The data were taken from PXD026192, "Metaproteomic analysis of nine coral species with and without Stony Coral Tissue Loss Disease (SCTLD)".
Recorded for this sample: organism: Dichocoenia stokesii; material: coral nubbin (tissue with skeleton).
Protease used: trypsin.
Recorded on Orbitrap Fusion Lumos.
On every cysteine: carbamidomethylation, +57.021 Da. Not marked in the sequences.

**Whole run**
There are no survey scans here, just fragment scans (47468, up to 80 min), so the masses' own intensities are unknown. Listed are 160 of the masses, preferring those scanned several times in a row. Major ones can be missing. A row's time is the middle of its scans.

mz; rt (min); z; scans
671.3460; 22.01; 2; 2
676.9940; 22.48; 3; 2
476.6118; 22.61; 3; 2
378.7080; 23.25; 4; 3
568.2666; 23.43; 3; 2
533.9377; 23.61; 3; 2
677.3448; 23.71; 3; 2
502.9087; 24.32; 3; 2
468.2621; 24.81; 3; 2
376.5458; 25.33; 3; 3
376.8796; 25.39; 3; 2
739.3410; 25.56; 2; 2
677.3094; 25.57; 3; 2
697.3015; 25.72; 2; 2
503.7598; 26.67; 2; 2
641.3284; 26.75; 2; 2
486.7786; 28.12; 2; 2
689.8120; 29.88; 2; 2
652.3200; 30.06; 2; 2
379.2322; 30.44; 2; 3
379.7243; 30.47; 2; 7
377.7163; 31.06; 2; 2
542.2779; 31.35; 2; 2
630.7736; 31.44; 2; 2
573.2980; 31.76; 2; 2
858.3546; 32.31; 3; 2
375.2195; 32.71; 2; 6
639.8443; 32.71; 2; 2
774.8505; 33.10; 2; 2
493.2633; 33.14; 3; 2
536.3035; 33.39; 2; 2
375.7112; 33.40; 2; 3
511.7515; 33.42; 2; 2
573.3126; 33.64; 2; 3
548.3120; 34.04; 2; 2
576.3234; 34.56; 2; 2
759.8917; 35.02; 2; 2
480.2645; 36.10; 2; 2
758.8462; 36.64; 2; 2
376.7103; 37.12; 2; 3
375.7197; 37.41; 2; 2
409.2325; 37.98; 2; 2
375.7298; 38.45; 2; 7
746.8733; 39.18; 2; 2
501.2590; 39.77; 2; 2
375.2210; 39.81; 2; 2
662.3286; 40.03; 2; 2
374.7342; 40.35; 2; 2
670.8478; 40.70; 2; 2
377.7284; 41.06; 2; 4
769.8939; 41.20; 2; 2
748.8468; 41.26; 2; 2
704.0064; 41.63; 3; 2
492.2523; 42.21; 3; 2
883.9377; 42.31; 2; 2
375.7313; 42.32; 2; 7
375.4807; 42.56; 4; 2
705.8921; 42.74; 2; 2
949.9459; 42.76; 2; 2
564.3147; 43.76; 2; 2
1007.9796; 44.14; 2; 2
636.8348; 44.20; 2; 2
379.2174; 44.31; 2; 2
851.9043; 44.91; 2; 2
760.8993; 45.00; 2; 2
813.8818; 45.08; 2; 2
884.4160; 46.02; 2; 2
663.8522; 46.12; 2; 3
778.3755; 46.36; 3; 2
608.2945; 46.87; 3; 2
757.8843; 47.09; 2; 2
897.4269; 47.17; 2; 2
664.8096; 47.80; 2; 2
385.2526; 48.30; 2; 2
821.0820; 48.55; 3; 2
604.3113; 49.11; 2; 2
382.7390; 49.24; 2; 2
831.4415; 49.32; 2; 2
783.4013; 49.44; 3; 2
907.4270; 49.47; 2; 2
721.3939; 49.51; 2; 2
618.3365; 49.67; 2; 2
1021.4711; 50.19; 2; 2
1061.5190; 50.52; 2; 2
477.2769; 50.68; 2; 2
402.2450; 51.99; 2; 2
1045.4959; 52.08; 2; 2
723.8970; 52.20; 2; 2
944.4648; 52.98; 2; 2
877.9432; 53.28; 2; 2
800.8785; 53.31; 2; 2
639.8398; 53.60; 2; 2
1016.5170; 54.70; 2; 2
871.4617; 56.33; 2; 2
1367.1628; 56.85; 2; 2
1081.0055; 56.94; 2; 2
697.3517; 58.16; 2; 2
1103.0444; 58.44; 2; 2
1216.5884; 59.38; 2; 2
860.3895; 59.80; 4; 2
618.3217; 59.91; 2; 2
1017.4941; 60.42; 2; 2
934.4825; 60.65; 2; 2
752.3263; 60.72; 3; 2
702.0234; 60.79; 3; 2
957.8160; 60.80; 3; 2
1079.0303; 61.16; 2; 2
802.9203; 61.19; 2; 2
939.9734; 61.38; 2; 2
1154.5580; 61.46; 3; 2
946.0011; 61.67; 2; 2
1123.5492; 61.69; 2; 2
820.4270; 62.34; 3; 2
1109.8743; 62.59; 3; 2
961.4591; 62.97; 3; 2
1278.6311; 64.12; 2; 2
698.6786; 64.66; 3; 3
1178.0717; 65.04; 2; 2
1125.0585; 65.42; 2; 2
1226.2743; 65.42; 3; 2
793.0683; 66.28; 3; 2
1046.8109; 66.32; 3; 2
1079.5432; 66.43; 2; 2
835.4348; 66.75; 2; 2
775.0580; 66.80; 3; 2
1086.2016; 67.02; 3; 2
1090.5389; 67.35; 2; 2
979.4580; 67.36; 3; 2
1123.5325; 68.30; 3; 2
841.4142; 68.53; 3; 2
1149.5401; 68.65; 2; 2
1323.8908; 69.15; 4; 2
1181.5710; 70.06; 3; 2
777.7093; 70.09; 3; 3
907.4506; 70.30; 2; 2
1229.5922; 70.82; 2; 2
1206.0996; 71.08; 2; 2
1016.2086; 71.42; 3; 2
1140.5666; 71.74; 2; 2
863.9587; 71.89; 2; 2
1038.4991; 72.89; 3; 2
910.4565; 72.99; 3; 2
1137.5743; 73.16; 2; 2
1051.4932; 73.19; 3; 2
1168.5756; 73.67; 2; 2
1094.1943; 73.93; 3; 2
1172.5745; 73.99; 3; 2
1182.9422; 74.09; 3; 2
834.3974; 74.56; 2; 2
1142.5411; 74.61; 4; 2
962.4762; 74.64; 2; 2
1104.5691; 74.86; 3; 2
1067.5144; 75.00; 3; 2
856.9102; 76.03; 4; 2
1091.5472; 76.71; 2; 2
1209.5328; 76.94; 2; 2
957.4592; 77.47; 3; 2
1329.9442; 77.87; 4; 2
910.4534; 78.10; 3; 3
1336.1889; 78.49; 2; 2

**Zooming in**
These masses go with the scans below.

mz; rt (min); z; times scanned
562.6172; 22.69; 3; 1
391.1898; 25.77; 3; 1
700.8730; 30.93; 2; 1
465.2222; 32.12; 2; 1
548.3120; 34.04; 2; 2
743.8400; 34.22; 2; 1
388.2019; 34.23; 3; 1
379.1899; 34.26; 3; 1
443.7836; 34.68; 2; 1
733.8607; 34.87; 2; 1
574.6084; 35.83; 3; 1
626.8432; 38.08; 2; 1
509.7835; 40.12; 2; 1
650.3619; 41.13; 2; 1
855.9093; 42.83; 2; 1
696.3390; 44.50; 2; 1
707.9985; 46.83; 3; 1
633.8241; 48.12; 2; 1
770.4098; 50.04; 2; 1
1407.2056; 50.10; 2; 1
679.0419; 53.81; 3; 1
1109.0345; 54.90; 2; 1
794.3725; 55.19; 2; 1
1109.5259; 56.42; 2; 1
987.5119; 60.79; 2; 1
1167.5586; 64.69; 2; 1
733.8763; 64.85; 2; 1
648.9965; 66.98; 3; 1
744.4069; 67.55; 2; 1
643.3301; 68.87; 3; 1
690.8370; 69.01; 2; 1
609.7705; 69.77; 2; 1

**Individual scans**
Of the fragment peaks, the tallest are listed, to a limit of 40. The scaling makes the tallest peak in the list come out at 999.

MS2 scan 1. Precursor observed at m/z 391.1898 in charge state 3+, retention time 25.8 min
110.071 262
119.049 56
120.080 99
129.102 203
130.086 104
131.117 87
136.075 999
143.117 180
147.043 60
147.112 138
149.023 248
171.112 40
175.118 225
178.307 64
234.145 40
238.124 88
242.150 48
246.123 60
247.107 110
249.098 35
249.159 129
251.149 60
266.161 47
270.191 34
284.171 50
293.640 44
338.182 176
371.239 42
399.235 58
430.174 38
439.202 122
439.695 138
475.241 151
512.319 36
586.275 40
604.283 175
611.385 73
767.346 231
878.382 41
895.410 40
Hits:
1. YLQYEHYR: secure
Ions assigned: imm Y (136.075); imm H (110.071); y5 (767.346); y1 (175.118); y2 (338.182); y4 (604.283); y3 (475.241); y6-NH3²⁺ (439.695); a2 (249.159); y6-H2O²⁺ (439.202); y3²⁺ (238.124); internal LQ (242.150); y4-H2O²⁺ (293.640); y6-NH3 (878.382); y6 (895.410); y4-H2O (586.275); internal YEH (430.174)

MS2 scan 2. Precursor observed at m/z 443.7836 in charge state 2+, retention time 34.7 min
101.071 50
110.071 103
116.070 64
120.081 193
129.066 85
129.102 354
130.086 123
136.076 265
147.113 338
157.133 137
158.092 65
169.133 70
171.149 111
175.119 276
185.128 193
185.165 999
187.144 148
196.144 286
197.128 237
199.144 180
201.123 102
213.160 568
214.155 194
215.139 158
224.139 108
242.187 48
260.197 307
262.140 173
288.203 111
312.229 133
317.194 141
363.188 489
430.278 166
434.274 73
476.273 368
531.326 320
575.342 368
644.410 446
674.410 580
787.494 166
Hits:
1. VLVVLTDK: uncertain
2. VIVVITDK: uncertain
Ions assigned, taking the likeliest candidate: a2 (185.165); y6 (674.410); b2 (213.160); y3 (363.188); y5 (575.342); y4 (476.273); y1-H2O (129.102); y1 (147.113); internal LT-H2O (197.128); internal VV (199.144); y2 (262.140); y7 (787.494); internal LT (215.139); internal LT-CO (187.144); b3 (312.229); y1-NH3 (130.086); internal VV-CO (171.149)

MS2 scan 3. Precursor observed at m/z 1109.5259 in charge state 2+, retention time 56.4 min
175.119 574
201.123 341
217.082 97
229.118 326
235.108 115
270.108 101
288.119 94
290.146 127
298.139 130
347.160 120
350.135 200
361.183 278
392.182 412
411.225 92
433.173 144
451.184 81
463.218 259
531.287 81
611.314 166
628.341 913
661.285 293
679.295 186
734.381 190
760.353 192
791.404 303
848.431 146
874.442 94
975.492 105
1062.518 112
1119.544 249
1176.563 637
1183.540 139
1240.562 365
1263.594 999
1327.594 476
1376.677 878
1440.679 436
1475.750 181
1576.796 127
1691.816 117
Hits:
1. DLYAN(+0.98)TVLSGGSTMYPGISDR: secure
Ions assigned: y1 (175.119); y13 (1327.594); y14 (1440.679); b3 (392.182); y12 (1240.562); a2 (201.123); b2 (229.118); b6-H2O (661.285); b4 (463.218); internal YAN(+0.98) (350.135); b7-H2O (760.353); b6 (679.295); y11 (1183.540); y2 (290.146); internal YA (235.108); internal AN(+0.98)T-H2O (270.108); internal N(+0.98)T (217.082); internal AN(+0.98)T (288.119); internal YAN(+0.98)T (451.184)

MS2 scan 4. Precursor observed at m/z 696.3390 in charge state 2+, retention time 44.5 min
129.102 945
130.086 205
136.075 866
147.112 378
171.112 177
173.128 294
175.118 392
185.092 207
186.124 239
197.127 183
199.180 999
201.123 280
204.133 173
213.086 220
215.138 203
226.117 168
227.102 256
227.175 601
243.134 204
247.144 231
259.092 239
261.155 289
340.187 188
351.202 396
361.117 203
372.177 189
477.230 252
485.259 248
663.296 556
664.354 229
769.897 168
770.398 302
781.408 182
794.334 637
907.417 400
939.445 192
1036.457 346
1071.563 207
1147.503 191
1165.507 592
Hits:
1. LLEEIMGESENK: secure
Ions assigned: a2 (199.180); y1-H2O (129.102); y7 (794.334); b2 (227.175); y10 (1165.507); y6 (663.296); y8 (907.417); y1 (147.112); y9 (1036.457); y2 (261.155); y4 (477.230); b4 (485.259); internal EE (259.092); y1-NH3 (130.086); internal LE (243.134); internal LE-CO (215.138); internal LEE (372.177)

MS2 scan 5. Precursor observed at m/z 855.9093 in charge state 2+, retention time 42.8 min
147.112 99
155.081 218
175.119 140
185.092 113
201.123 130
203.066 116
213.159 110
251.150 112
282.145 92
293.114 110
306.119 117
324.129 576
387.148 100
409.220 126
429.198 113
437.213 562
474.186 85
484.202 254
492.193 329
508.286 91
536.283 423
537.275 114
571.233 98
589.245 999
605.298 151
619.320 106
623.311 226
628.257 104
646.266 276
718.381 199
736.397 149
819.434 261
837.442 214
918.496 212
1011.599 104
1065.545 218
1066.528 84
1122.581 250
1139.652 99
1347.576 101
Hits:
1. GEHLVSLTVEGPPSSDS: secure
Ions assigned: y6 (589.245); b3 (324.129); b4 (437.213); b5 (536.283); y5 (492.193); y7 (646.266); b8-H2O (819.434); internal PPSSD (484.202); b11 (1122.581); b6 (623.311); internal GP (155.081); b10 (1065.545); b8 (837.442); b9-H2O (918.496); b7-H2O (718.381); b6-H2O (605.298); b7 (736.397); internal SL (201.123); a4 (409.220); b3-H2O (306.119); y2-H2O (203.066); internal PS (185.092); internal HL (251.150); internal LV (213.159); y7-H2O (628.257); internal PSSD (387.148); y6-H2O (571.233); internal PPS (282.145); a5 (508.286); y5-H2O (474.186)

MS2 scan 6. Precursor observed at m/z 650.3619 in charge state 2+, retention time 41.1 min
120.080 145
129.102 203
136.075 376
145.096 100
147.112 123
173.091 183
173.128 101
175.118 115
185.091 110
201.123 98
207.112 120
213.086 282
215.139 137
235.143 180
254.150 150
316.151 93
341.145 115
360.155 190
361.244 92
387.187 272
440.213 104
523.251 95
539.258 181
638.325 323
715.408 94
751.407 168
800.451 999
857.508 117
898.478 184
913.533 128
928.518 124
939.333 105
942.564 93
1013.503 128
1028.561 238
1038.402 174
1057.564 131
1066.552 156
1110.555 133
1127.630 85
Hits:
1. ATVDIPENVTIK: secure
Ions assigned: y7 (800.451); b4 (387.187); y9 (1028.561); y1-H2O (129.102); b2 (173.091); b3-H2O (254.150); y8 (913.533); y1 (147.112); internal PEN (341.145); internal PENV (440.213); a2 (145.096); internal TVD (316.151); y3 (361.244); y10 (1127.630)

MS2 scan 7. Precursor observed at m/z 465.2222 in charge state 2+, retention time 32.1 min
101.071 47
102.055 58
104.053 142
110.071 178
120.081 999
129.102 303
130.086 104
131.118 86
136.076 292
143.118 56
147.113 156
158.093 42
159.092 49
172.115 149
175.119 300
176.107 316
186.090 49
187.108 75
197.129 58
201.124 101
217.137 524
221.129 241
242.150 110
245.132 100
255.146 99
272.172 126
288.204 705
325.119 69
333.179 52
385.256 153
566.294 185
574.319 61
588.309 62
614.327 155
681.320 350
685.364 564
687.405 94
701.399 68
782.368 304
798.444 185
Hits:
1. FTDYDIR: probable
Ions assigned: imm F (120.081); y2 (288.204); y5 (681.320); y6 (782.368); y1 (175.119); imm Y (136.076); a2 (221.129); y4 (566.294); y1-NH3 (158.093)

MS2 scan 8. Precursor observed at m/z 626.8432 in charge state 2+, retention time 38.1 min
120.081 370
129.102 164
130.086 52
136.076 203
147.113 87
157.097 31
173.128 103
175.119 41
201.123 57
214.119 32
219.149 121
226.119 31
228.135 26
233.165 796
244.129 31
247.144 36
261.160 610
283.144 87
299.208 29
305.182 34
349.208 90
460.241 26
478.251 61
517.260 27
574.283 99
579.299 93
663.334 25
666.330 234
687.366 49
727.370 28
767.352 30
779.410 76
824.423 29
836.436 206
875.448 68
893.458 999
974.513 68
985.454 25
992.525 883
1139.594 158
Hits:
1. IFVGGLSTETTK: secure
Ions assigned: y9 (893.458); y10 (992.525); a2 (233.165); b2 (261.160); imm F (120.081); y6 (666.330); y8 (836.436); y1-H2O (129.102); y11 (1139.594); internal FV-CO (219.149); internal LS-CO (173.128); y5 (579.299); y3 (349.208); y1 (147.113); y7 (779.410); y9-H2O (875.448); y10-H2O (974.513); y4 (478.251); internal LS (201.123); y1-NH3 (130.086); internal FV (247.144); internal VGG (214.119); internal VG (157.097); internal GGL (228.135); y4-H2O (460.241)

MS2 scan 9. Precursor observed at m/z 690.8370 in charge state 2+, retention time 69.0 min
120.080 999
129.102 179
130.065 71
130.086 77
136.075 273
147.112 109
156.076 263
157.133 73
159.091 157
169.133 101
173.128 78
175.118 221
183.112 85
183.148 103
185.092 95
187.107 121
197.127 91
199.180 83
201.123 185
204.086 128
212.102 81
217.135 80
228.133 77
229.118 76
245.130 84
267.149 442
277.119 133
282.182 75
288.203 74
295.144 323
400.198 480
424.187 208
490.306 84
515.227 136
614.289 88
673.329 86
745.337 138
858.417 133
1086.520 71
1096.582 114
Hits:
1. FFEVIMVDPFH: secure
Ions assigned: imm F (120.080); y3 (400.198); a2 (267.149); b2 (295.144); y1 (156.076); b3 (424.187); internal EV-CO (201.123); y6 (745.337); y4 (515.227); y7 (858.417); internal FE (277.119); y5 (614.289); internal IM (245.130); internal IM-CO (217.135); internal EV (229.118); y9 (1086.520)

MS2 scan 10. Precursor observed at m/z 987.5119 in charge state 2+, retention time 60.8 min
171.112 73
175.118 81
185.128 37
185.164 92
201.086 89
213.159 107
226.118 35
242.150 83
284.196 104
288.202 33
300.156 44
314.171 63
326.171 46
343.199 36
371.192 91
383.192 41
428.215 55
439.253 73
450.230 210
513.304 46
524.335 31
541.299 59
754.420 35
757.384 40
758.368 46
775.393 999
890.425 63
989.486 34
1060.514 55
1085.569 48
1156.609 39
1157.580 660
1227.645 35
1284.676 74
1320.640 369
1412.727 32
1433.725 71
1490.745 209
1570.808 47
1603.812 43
Hits:
1. GIAELGIYPAVDPLDSTSR: secure
Ions assigned: y7 (775.393); y11 (1157.580); y12 (1320.640); y4 (450.230); y14 (1490.745); internal LGI (284.196); b4 (371.192); internal AE (201.086); b3 (242.150); y1 (175.118); b2 (171.112); y13 (1433.725); internal IAE (314.171); y8 (890.425); b6 (541.299); y10 (1060.514); internal DPL (326.171); a6 (513.304); y7-NH3 (758.368); internal ELG (300.156); y15 (1603.812); internal PAVD (383.192); y7-H2O (757.384); internal IA (185.128); a4 (343.199); y9 (989.486)

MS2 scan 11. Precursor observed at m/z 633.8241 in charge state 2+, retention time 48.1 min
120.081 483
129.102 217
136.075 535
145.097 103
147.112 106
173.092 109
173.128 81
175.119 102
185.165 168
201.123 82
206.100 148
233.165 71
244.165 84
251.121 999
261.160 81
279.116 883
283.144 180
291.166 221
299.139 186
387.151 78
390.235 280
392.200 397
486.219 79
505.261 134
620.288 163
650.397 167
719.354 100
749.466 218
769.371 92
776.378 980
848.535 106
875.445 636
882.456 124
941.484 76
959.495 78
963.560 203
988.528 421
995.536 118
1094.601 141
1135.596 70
Hits:
1. MFLVGVDN(+0.98)VGSK: secure
Ions assigned: a2 (251.121); y8 (776.378); b2 (279.116); y9 (875.445); imm F (120.081); y10 (988.528); b3 (392.200); y4 (390.235); y3 (291.166); y1-H2O (129.102); y6 (620.288); y5 (505.261); y1 (147.112); y7 (719.354); internal FL (261.160); internal GVDN(+0.98) (387.151); internal FL-CO (233.165); y11 (1135.596)

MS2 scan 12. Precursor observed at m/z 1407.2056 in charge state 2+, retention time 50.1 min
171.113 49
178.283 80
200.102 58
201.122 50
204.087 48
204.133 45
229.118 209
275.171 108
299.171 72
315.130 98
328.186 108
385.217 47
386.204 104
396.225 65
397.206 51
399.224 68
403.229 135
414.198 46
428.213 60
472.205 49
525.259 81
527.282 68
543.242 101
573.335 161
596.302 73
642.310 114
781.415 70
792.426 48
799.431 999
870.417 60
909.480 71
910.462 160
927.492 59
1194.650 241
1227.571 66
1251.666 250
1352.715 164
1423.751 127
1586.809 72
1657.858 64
Hits: no reliable match

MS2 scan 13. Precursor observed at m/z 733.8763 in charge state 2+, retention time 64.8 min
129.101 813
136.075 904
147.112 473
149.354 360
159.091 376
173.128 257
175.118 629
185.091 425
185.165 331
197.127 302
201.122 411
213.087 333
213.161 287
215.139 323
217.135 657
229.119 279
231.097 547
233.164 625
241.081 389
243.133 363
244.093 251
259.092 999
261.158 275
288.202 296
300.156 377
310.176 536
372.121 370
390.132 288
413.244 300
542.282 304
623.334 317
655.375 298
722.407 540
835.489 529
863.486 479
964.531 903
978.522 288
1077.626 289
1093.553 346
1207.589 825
Hits:
1. EEMLEIVQ(+0.98)AIYK: probable
Ions assigned: b2 (259.092); imm Y (136.075); y8 (964.531); y1-H2O (129.101); a2 (231.097); y6 (722.407); y2 (310.176); y7 (835.489); y1 (147.112); b2-H2O (241.081); internal VQ(+0.98)A (300.156); b3-H2O (372.121); y5 (623.334); b3 (390.132)

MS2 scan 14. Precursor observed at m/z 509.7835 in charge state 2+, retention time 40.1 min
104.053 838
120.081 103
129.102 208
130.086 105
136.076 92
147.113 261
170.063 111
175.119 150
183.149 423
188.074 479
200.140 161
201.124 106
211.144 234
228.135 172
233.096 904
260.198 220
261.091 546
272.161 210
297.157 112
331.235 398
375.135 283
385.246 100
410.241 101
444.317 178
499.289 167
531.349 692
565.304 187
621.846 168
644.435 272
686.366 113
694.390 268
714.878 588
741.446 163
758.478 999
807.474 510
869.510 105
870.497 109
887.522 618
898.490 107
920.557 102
Hits:
1. MENISIALK: secure
Ions assigned: y7 (758.478); a2 (233.096); imm M (104.053); y5 (531.349); y8 (887.522); b2 (261.091); y3 (331.235); b3 (375.135); y6 (644.435); y1 (147.113); y2 (260.198); internal SIA (272.161); y1-H2O (129.102); y4 (444.317); internal NI (228.135); y7-NH3 (741.446); internal NI-CO (200.140); y8-NH3 (870.497); internal IS (201.124); y8-H2O (869.510); y1-NH3 (130.086); internal ISIA (385.246)

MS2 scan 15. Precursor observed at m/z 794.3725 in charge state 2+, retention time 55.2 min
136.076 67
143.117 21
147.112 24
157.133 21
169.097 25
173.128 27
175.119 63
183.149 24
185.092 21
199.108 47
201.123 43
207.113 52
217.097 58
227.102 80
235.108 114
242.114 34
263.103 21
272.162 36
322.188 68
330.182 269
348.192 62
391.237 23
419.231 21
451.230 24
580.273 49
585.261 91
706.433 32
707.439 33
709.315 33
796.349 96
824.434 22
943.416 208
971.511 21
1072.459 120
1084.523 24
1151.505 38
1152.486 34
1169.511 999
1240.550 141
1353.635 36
Hits:
1. FSLAPEFSEEEFR: secure
Ions assigned: y9 (1169.511); b3-H2O (330.182); y7 (943.416); y10 (1240.550); y8 (1072.459); b2 (235.108); y6 (796.349); y9²⁺ (585.261); internal PE (227.102); y2 (322.188); y1 (175.119); b3 (348.192); b2-H2O (217.097); a2 (207.113); y4 (580.273); internal PE-CO (199.108); internal SL (201.123); y9-H2O (1151.505); internal SLA (272.162); y11 (1353.635); y9-NH3 (1152.486); y5 (709.315); internal SL-CO (173.128); internal AP (169.097); y3 (451.230); a4 (391.237); b4 (419.231)

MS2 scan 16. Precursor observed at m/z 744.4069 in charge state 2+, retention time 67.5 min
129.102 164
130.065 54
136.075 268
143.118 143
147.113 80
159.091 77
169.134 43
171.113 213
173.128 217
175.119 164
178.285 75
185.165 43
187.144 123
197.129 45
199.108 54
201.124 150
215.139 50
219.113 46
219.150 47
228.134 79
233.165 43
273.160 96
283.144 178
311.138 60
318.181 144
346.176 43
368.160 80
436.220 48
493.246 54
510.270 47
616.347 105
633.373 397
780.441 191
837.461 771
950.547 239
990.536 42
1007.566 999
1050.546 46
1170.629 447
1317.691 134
Hits:
1. VAFYGLGFPTFLR: secure
Ions assigned: y9 (1007.566); y7 (837.461); y10 (1170.629); y5 (633.373); imm Y (136.075); y8 (950.547); b2 (171.113); y6 (780.441); internal FY-CO (283.144); y1 (175.119); b3 (318.181); a2 (143.118); y11 (1317.691); y5-NH3 (616.347); internal FYG (368.160); internal GLG (228.134); internal FY (311.138); internal PT (199.108); internal FPTF (493.246); internal AF (219.113); internal FPT (346.176); y9-NH3 (990.536)

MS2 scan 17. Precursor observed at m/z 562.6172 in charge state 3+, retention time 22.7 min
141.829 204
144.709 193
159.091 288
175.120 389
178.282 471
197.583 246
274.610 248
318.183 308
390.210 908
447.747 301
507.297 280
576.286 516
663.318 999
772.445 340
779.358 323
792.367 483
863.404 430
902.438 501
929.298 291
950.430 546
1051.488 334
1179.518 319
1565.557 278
Hits:
1. KLAGHQTSAESWGTGR: secure
Ions assigned: y6 (663.318); y4 (390.210); y9 (950.430); y5 (576.286); y7 (792.367); y8 (863.404); y1 (175.120); y10 (1051.488); y11 (1179.518); b6²⁺ (318.183); b9²⁺ (447.747); imm W (159.091); b5 (507.297)

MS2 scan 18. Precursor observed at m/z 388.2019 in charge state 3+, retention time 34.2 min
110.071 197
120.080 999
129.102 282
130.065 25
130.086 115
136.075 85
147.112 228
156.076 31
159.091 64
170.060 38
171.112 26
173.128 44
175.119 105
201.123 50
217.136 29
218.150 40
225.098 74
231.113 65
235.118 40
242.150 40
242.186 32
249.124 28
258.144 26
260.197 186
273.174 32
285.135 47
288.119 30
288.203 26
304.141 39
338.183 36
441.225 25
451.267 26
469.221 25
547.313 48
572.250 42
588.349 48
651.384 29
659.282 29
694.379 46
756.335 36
Hits:
1. FPSHFTADLK: probable
Ions assigned: imm F (120.080); y1-H2O (129.102); y1 (147.112); imm H (110.071); y2 (260.197); y1-NH3 (130.086); internal SH (225.098); internal FT-H2O (231.113); y5 (547.313); internal HF (285.135); y6 (694.379); y2-H2O (242.186); internal TAD (288.119); a2 (217.136); internal FT (249.124); a4 (441.225); b4 (469.221)

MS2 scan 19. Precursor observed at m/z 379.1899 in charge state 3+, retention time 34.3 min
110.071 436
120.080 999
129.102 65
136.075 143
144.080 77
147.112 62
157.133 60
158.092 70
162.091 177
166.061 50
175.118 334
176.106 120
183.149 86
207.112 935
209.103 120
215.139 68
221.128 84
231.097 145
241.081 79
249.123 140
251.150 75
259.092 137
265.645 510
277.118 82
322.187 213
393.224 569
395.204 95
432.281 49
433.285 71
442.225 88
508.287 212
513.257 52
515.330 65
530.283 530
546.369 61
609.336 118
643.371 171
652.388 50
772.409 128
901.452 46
Hits:
1. SFEEIHAFR: secure
Ions assigned: imm F (120.080); a2 (207.112); y3 (393.224); y4 (530.283); y4²⁺ (265.645); imm H (110.071); y1 (175.118); y2 (322.187); y5 (643.371); internal EE-CO (231.097); internal FE-CO (249.123); internal EE (259.092); y6 (772.409); internal HA (209.103); y7-H2O²⁺ (442.225); internal FE (277.118); internal EE-H2O (241.081); internal IH (251.150); y1-NH3 (158.092); y4-NH3 (513.257); y7 (901.452)

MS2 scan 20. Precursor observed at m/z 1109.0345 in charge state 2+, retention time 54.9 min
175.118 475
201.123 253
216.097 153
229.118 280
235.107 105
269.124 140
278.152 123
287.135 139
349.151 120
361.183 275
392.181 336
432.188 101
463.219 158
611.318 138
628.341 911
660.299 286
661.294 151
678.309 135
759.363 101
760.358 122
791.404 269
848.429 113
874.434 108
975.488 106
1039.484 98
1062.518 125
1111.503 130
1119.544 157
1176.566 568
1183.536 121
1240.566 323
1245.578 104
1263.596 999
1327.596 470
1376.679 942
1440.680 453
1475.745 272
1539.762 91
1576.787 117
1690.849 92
Against scan 3, the neutral mass is about 0.98 Da lighter. The peaks in common include that scan's b2, b3, b4, y1, y11, y12, y13 and y14. Moved by the same mass: that scan's b6 to 678.309.
Hits:
1. DLYANTVLSGGSTMYPGISDR: secure
Ions assigned: y1 (175.118); y13 (1327.596); y14 (1440.680); b3 (392.181); y12 (1240.566); b6-H2O (660.299); b2 (229.118); a2 (201.123); b4 (463.219); internal ANT-H2O (269.124); internal ANT (287.135); b6 (678.309); b7-NH3 (760.358); y11 (1183.536); internal YAN (349.151); b7-H2O (759.363); y9 (1039.484)

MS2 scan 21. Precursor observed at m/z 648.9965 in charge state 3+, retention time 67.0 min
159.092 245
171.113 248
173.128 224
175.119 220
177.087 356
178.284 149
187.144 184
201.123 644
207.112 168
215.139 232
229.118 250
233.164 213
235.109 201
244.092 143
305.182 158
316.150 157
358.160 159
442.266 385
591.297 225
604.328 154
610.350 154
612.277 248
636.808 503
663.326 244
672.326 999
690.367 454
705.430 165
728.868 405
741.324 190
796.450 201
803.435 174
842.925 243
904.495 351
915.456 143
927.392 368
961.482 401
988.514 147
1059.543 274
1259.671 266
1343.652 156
Hits:
1. M(+15.99)HDIVEEGITIVEDISK as its M+1 isotope: probable
Ions assigned: y6 (690.367); b8 (927.392); y8 (904.495); b5 (612.277); y5 (591.297); b6 (741.324); y7 (803.435)

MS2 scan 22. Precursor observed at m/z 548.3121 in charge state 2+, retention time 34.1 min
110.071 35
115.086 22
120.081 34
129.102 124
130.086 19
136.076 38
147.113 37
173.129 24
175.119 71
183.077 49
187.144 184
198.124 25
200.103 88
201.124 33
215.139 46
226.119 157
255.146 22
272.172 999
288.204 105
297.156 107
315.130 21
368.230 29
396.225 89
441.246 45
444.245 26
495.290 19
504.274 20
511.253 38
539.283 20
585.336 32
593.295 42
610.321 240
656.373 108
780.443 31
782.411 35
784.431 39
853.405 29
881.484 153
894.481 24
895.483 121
Hits:
1. TLPQAVVDPR: secure
Ions assigned: y2 (272.172); internal PQAVVD (610.321); a2 (187.144); internal PQ (226.119); y8 (881.484); y6 (656.373); internal PQA (297.156); internal PQAV (396.225); internal QA (200.103); y1 (175.119); b2 (215.139); y8²⁺ (441.246); y7 (784.431); y5 (585.336); internal PQ-CO (198.124); y2-NH3 (255.146); internal PQAVV (495.290)

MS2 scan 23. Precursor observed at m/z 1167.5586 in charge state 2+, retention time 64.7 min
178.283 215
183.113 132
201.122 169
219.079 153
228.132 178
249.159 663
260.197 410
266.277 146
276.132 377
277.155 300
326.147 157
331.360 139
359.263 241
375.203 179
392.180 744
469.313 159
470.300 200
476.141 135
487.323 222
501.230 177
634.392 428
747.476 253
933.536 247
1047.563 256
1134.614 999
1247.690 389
Hits:
1. IYDM(+15.99)DNDGFISNGELFQVLK: probable
Ions assigned: y10 (1134.614); b3 (392.180); a2 (249.159); y5 (634.392); y2 (260.197); y11 (1247.690); internal FQ (276.132); b2 (277.155); y6 (747.476); y8 (933.536); y3 (359.263); y4 (487.323); y4-NH3 (470.300); internal FQV (375.203); internal QV (228.132); internal IS (201.122); y4-H2O (469.313); internal IS-H2O (183.113)

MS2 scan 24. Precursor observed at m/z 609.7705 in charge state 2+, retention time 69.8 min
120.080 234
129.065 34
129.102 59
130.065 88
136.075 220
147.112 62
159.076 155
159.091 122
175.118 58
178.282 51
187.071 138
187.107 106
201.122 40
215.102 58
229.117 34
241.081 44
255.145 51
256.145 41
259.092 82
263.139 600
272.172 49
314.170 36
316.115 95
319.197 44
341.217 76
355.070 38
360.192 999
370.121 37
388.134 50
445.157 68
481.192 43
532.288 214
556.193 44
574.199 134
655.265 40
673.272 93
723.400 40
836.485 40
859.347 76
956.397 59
Hits:
1. DAEEEVWPPF: secure
Ions assigned: y3 (360.192); y2 (263.139); imm F (120.080); a2 (159.076); b2 (187.071); b5 (574.199); imm W (159.091); b3 (316.115); b6 (673.272); internal EE (259.092); b7 (859.347); b4 (445.157); b8 (956.397); internal EEE (388.134); internal EE-H2O (241.081); b5-H2O (556.193); internal EV-CO (201.122); internal EEE-H2O (370.121); internal EV (229.117)

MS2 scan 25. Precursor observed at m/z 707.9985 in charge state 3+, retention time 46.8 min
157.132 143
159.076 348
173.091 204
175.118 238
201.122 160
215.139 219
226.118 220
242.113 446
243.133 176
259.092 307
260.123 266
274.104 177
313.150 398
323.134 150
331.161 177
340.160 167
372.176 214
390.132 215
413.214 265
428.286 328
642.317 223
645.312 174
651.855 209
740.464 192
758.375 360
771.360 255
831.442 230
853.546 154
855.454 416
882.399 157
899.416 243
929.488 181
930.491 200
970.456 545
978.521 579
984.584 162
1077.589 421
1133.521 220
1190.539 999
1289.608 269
Hits:
1. SATAIEEMVGYAQETQHEK: secure
Ions assigned: y10 (1190.539); y8 (970.456); b3-H2O (242.113); b4-H2O (313.150); b2 (159.076); internal EE (259.092); y11 (1289.608); b3 (260.123); y3 (413.214); y6 (771.360); y7 (899.416); y5 (642.317); y9 (1133.521); internal IE-CO (215.139); internal EEM (390.132); internal IEE (372.176); internal AT (173.091); b4 (331.161); internal IE (243.133); y11²⁺ (645.312); y7-NH3 (882.399)

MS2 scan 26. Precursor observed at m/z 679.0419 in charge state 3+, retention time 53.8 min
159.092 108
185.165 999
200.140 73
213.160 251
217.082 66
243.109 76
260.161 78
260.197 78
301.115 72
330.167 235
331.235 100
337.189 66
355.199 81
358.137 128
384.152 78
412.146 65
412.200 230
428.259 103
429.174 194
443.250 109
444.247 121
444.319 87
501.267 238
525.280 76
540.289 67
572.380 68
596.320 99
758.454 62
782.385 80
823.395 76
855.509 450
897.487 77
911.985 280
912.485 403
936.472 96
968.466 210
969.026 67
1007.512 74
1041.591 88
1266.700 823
Hits:
1. VIGGQDAKPGAWPWQIALK: secure
Ions assigned: a2 (185.165); y11 (1266.700); y7 (855.509); y17²⁺ 13C (912.485); y17²⁺ (911.985); b2 (213.160); internal PWQ (412.200); internal GGQD (358.137); imm W (159.092); y7²⁺ (428.259); y3 (331.235); internal PWQIA (596.320); y8 (1041.591); y4 (444.319); y2 (260.197); internal PWQI (525.280); internal GGQ (243.109); internal AK (200.140); internal GQD (301.115); y5 (572.380); y6 (758.454)

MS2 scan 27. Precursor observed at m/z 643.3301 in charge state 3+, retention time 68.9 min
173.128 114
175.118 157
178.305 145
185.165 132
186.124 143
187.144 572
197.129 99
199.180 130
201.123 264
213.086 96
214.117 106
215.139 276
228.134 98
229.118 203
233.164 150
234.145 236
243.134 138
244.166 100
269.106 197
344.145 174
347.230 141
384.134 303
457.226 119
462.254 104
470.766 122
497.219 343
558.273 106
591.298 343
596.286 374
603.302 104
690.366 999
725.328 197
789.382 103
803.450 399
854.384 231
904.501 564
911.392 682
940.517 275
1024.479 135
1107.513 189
Hits:
1. MHDIVEEGITIVEDISK: secure
Ions assigned: y6 (690.366); b8 (911.392); internal IT-CO (187.144); y8 (904.501); y7 (803.450); b5 (596.286); b4 (497.219); y5 (591.298); b3 (384.134); internal IT (215.139); internal IS (201.123); y2 (234.145); internal DI (229.118); b2 (269.106); b6 (725.328); b10-H2O (1107.513); internal VED (344.145); y3 (347.230); b9 (1024.479); internal DIVE (457.226); internal IS-CO (173.128); y4 (462.254); internal IT-H2O (197.129)

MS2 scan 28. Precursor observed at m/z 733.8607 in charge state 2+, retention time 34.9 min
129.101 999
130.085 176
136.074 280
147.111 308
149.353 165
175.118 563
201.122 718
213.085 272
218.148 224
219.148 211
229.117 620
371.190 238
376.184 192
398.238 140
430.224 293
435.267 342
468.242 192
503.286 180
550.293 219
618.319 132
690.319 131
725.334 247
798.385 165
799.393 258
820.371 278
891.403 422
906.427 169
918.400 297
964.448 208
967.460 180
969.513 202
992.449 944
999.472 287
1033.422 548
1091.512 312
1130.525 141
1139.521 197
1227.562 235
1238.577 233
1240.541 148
Hits:
1. EVFVTASDDQTVR: secure
Ions assigned: y9 (992.449); a2 (201.122); b2 (229.117); y1 (175.118); y8 (891.403); y10 (1091.512); y7 (820.371); prec-NH3²⁺ (725.334); y11 (1238.577); b3 (376.184); y4 (503.286); y5 (618.319)

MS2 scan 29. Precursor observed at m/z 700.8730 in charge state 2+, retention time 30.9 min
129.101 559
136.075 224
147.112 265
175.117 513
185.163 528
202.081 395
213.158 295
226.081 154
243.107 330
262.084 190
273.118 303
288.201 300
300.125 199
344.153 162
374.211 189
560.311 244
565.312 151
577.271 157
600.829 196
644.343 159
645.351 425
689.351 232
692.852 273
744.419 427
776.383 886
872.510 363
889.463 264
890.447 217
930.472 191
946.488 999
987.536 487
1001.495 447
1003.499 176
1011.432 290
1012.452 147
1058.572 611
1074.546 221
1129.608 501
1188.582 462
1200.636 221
Hits:
1. LVNQGLSESVAQR: probable
Ions assigned: y9 (946.488); y7 (776.383); a2 (185.163); y1 (175.117); y11 (1188.582); b2 (213.158); y8 (889.463); y5 (560.311); y6 (689.351); y10 (1074.546); internal NQG (300.125); y3 (374.211)

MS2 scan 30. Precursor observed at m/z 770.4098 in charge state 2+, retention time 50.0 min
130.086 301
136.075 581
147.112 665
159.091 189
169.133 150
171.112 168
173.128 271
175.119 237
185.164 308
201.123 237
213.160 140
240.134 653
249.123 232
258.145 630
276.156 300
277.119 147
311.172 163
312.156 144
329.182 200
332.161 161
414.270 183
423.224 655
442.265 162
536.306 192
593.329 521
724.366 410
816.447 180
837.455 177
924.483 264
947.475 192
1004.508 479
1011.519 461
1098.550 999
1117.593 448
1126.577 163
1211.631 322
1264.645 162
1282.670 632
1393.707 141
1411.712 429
Hits:
1. KEALSSSLMGIFEK: secure
Ions assigned: y10 (1098.550); y1 (147.112); y3 (423.224); b2-H2O (240.134); y12 (1282.670); b2 (258.145); y5 (593.329); b10 (1004.508); y9 (1011.519); b11 (1117.593); y13 (1411.712); y6 (724.366); y11 (1211.631); y1-NH3 (130.086); y2 (276.156); internal LS-CO (173.128); y8 (924.483); internal LS (201.123); internal FE-CO (249.123); b3 (329.182); y4 (536.306); b9 (947.475); a4 (414.270); b8 (816.447); y7 (837.455); internal GI (171.112); b3-H2O (311.172); b12 (1264.645); b4 (442.265); internal SLM (332.161); internal FE (277.119); b3-NH3 (312.156); b13 (1393.707)

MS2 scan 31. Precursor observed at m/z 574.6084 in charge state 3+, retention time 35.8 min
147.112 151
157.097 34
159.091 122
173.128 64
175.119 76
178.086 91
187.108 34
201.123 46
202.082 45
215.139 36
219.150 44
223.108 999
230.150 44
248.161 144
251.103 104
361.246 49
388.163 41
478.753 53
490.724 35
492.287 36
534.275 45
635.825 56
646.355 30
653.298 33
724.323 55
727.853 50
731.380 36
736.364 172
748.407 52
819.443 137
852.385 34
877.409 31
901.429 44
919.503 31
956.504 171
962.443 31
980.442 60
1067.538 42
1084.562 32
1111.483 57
Hits:
1. SYSNWQHAQQMLTK: secure
Ions assigned: a2 (223.108); y12²⁺ (736.364); y8 (956.504); y1 (147.112); y2 (248.161); y7 (819.443); imm W (159.091); b2 (251.103); y10²⁺ (635.825); y8²⁺ (478.753); y6 (748.407); y12-NH3²⁺ (727.853); y3 (361.246); internal SN (202.082); y9-NH3²⁺ (534.275); y2-H2O (230.150); y9-NH3 (1067.538); internal SNW (388.163); y6-NH3 (731.380); y4 (492.287); internal LT (215.139); y9 (1084.562)

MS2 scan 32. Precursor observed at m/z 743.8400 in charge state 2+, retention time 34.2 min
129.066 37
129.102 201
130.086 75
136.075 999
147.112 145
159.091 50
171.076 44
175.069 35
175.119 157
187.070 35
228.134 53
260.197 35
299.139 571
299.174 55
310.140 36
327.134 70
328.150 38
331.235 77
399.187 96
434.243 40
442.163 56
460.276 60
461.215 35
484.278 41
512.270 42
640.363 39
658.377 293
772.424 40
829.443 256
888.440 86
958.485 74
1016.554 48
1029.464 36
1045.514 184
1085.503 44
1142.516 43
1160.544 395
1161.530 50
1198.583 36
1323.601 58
Hits:
1. YYDSEGNPTEALK: secure
Ions assigned: imm Y (136.075); a2 (299.139); y11 (1160.544); y6 (658.377); y8 (829.443); y1-H2O (129.102); y10 (1045.514); y1 (147.112); internal PTEA (399.187); y3 (331.235); y1-NH3 (130.086); y9 (958.485); b2 (327.134); y4 (460.276); y12 (1323.601); b3 (442.163); internal PTEAL (512.270); y7 (772.424); y6-H2O (640.363); internal PTE (328.150); internal PTE-H2O (310.140); internal EG (187.070); y2 (260.197)

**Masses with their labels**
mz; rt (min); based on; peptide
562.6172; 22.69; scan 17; KLAGHQTSAESWGTGR
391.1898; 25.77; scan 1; YLQYEHYR
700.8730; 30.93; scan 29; LVNQGLSESVAQR
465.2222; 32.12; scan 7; FTDYDIR
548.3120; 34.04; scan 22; TLPQAVVDPR
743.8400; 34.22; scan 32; YYDSEGNPTEALK
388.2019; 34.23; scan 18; FPSHFTADLK
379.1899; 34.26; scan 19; SFEEIHAFR
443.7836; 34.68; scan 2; VLVVLTDK (I or L uncertain)
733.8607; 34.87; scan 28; EVFVTASDDQTVR
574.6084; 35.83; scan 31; SYSNWQHAQQMLTK
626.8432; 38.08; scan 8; IFVGGLSTETTK
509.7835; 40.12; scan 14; MENISIALK
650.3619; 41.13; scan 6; ATVDIPENVTIK
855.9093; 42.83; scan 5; GEHLVSLTVEGPPSSDS
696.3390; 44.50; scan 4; LLEEIMGESENK
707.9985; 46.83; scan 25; SATAIEEMVGYAQETQHEK
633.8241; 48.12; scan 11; MFLVGVDN(+0.98)VGSK
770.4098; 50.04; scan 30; KEALSSSLMGIFEK
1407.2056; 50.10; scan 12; no label
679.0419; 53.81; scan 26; VIGGQDAKPGAWPWQIALK
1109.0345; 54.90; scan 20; DLYANTVLSGGSTMYPGISDR
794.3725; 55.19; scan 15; FSLAPEFSEEEFR
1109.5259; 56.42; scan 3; DLYAN(+0.98)TVLSGGSTMYPGISDR
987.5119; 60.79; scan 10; GIAELGIYPAVDPLDSTSR
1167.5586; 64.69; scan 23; IYDM(+15.99)DNDGFISNGELFQVLK
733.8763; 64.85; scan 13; EEMLEIVQ(+0.98)AIYK
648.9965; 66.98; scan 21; M(+15.99)HDIVEEGITIVEDISK as its M+1 isotope
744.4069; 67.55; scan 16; VAFYGLGFPTFLR
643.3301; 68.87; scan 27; MHDIVEEGITIVEDISK
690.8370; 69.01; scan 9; FFEVIMVDPFH
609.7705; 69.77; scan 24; DAEEEVWPPF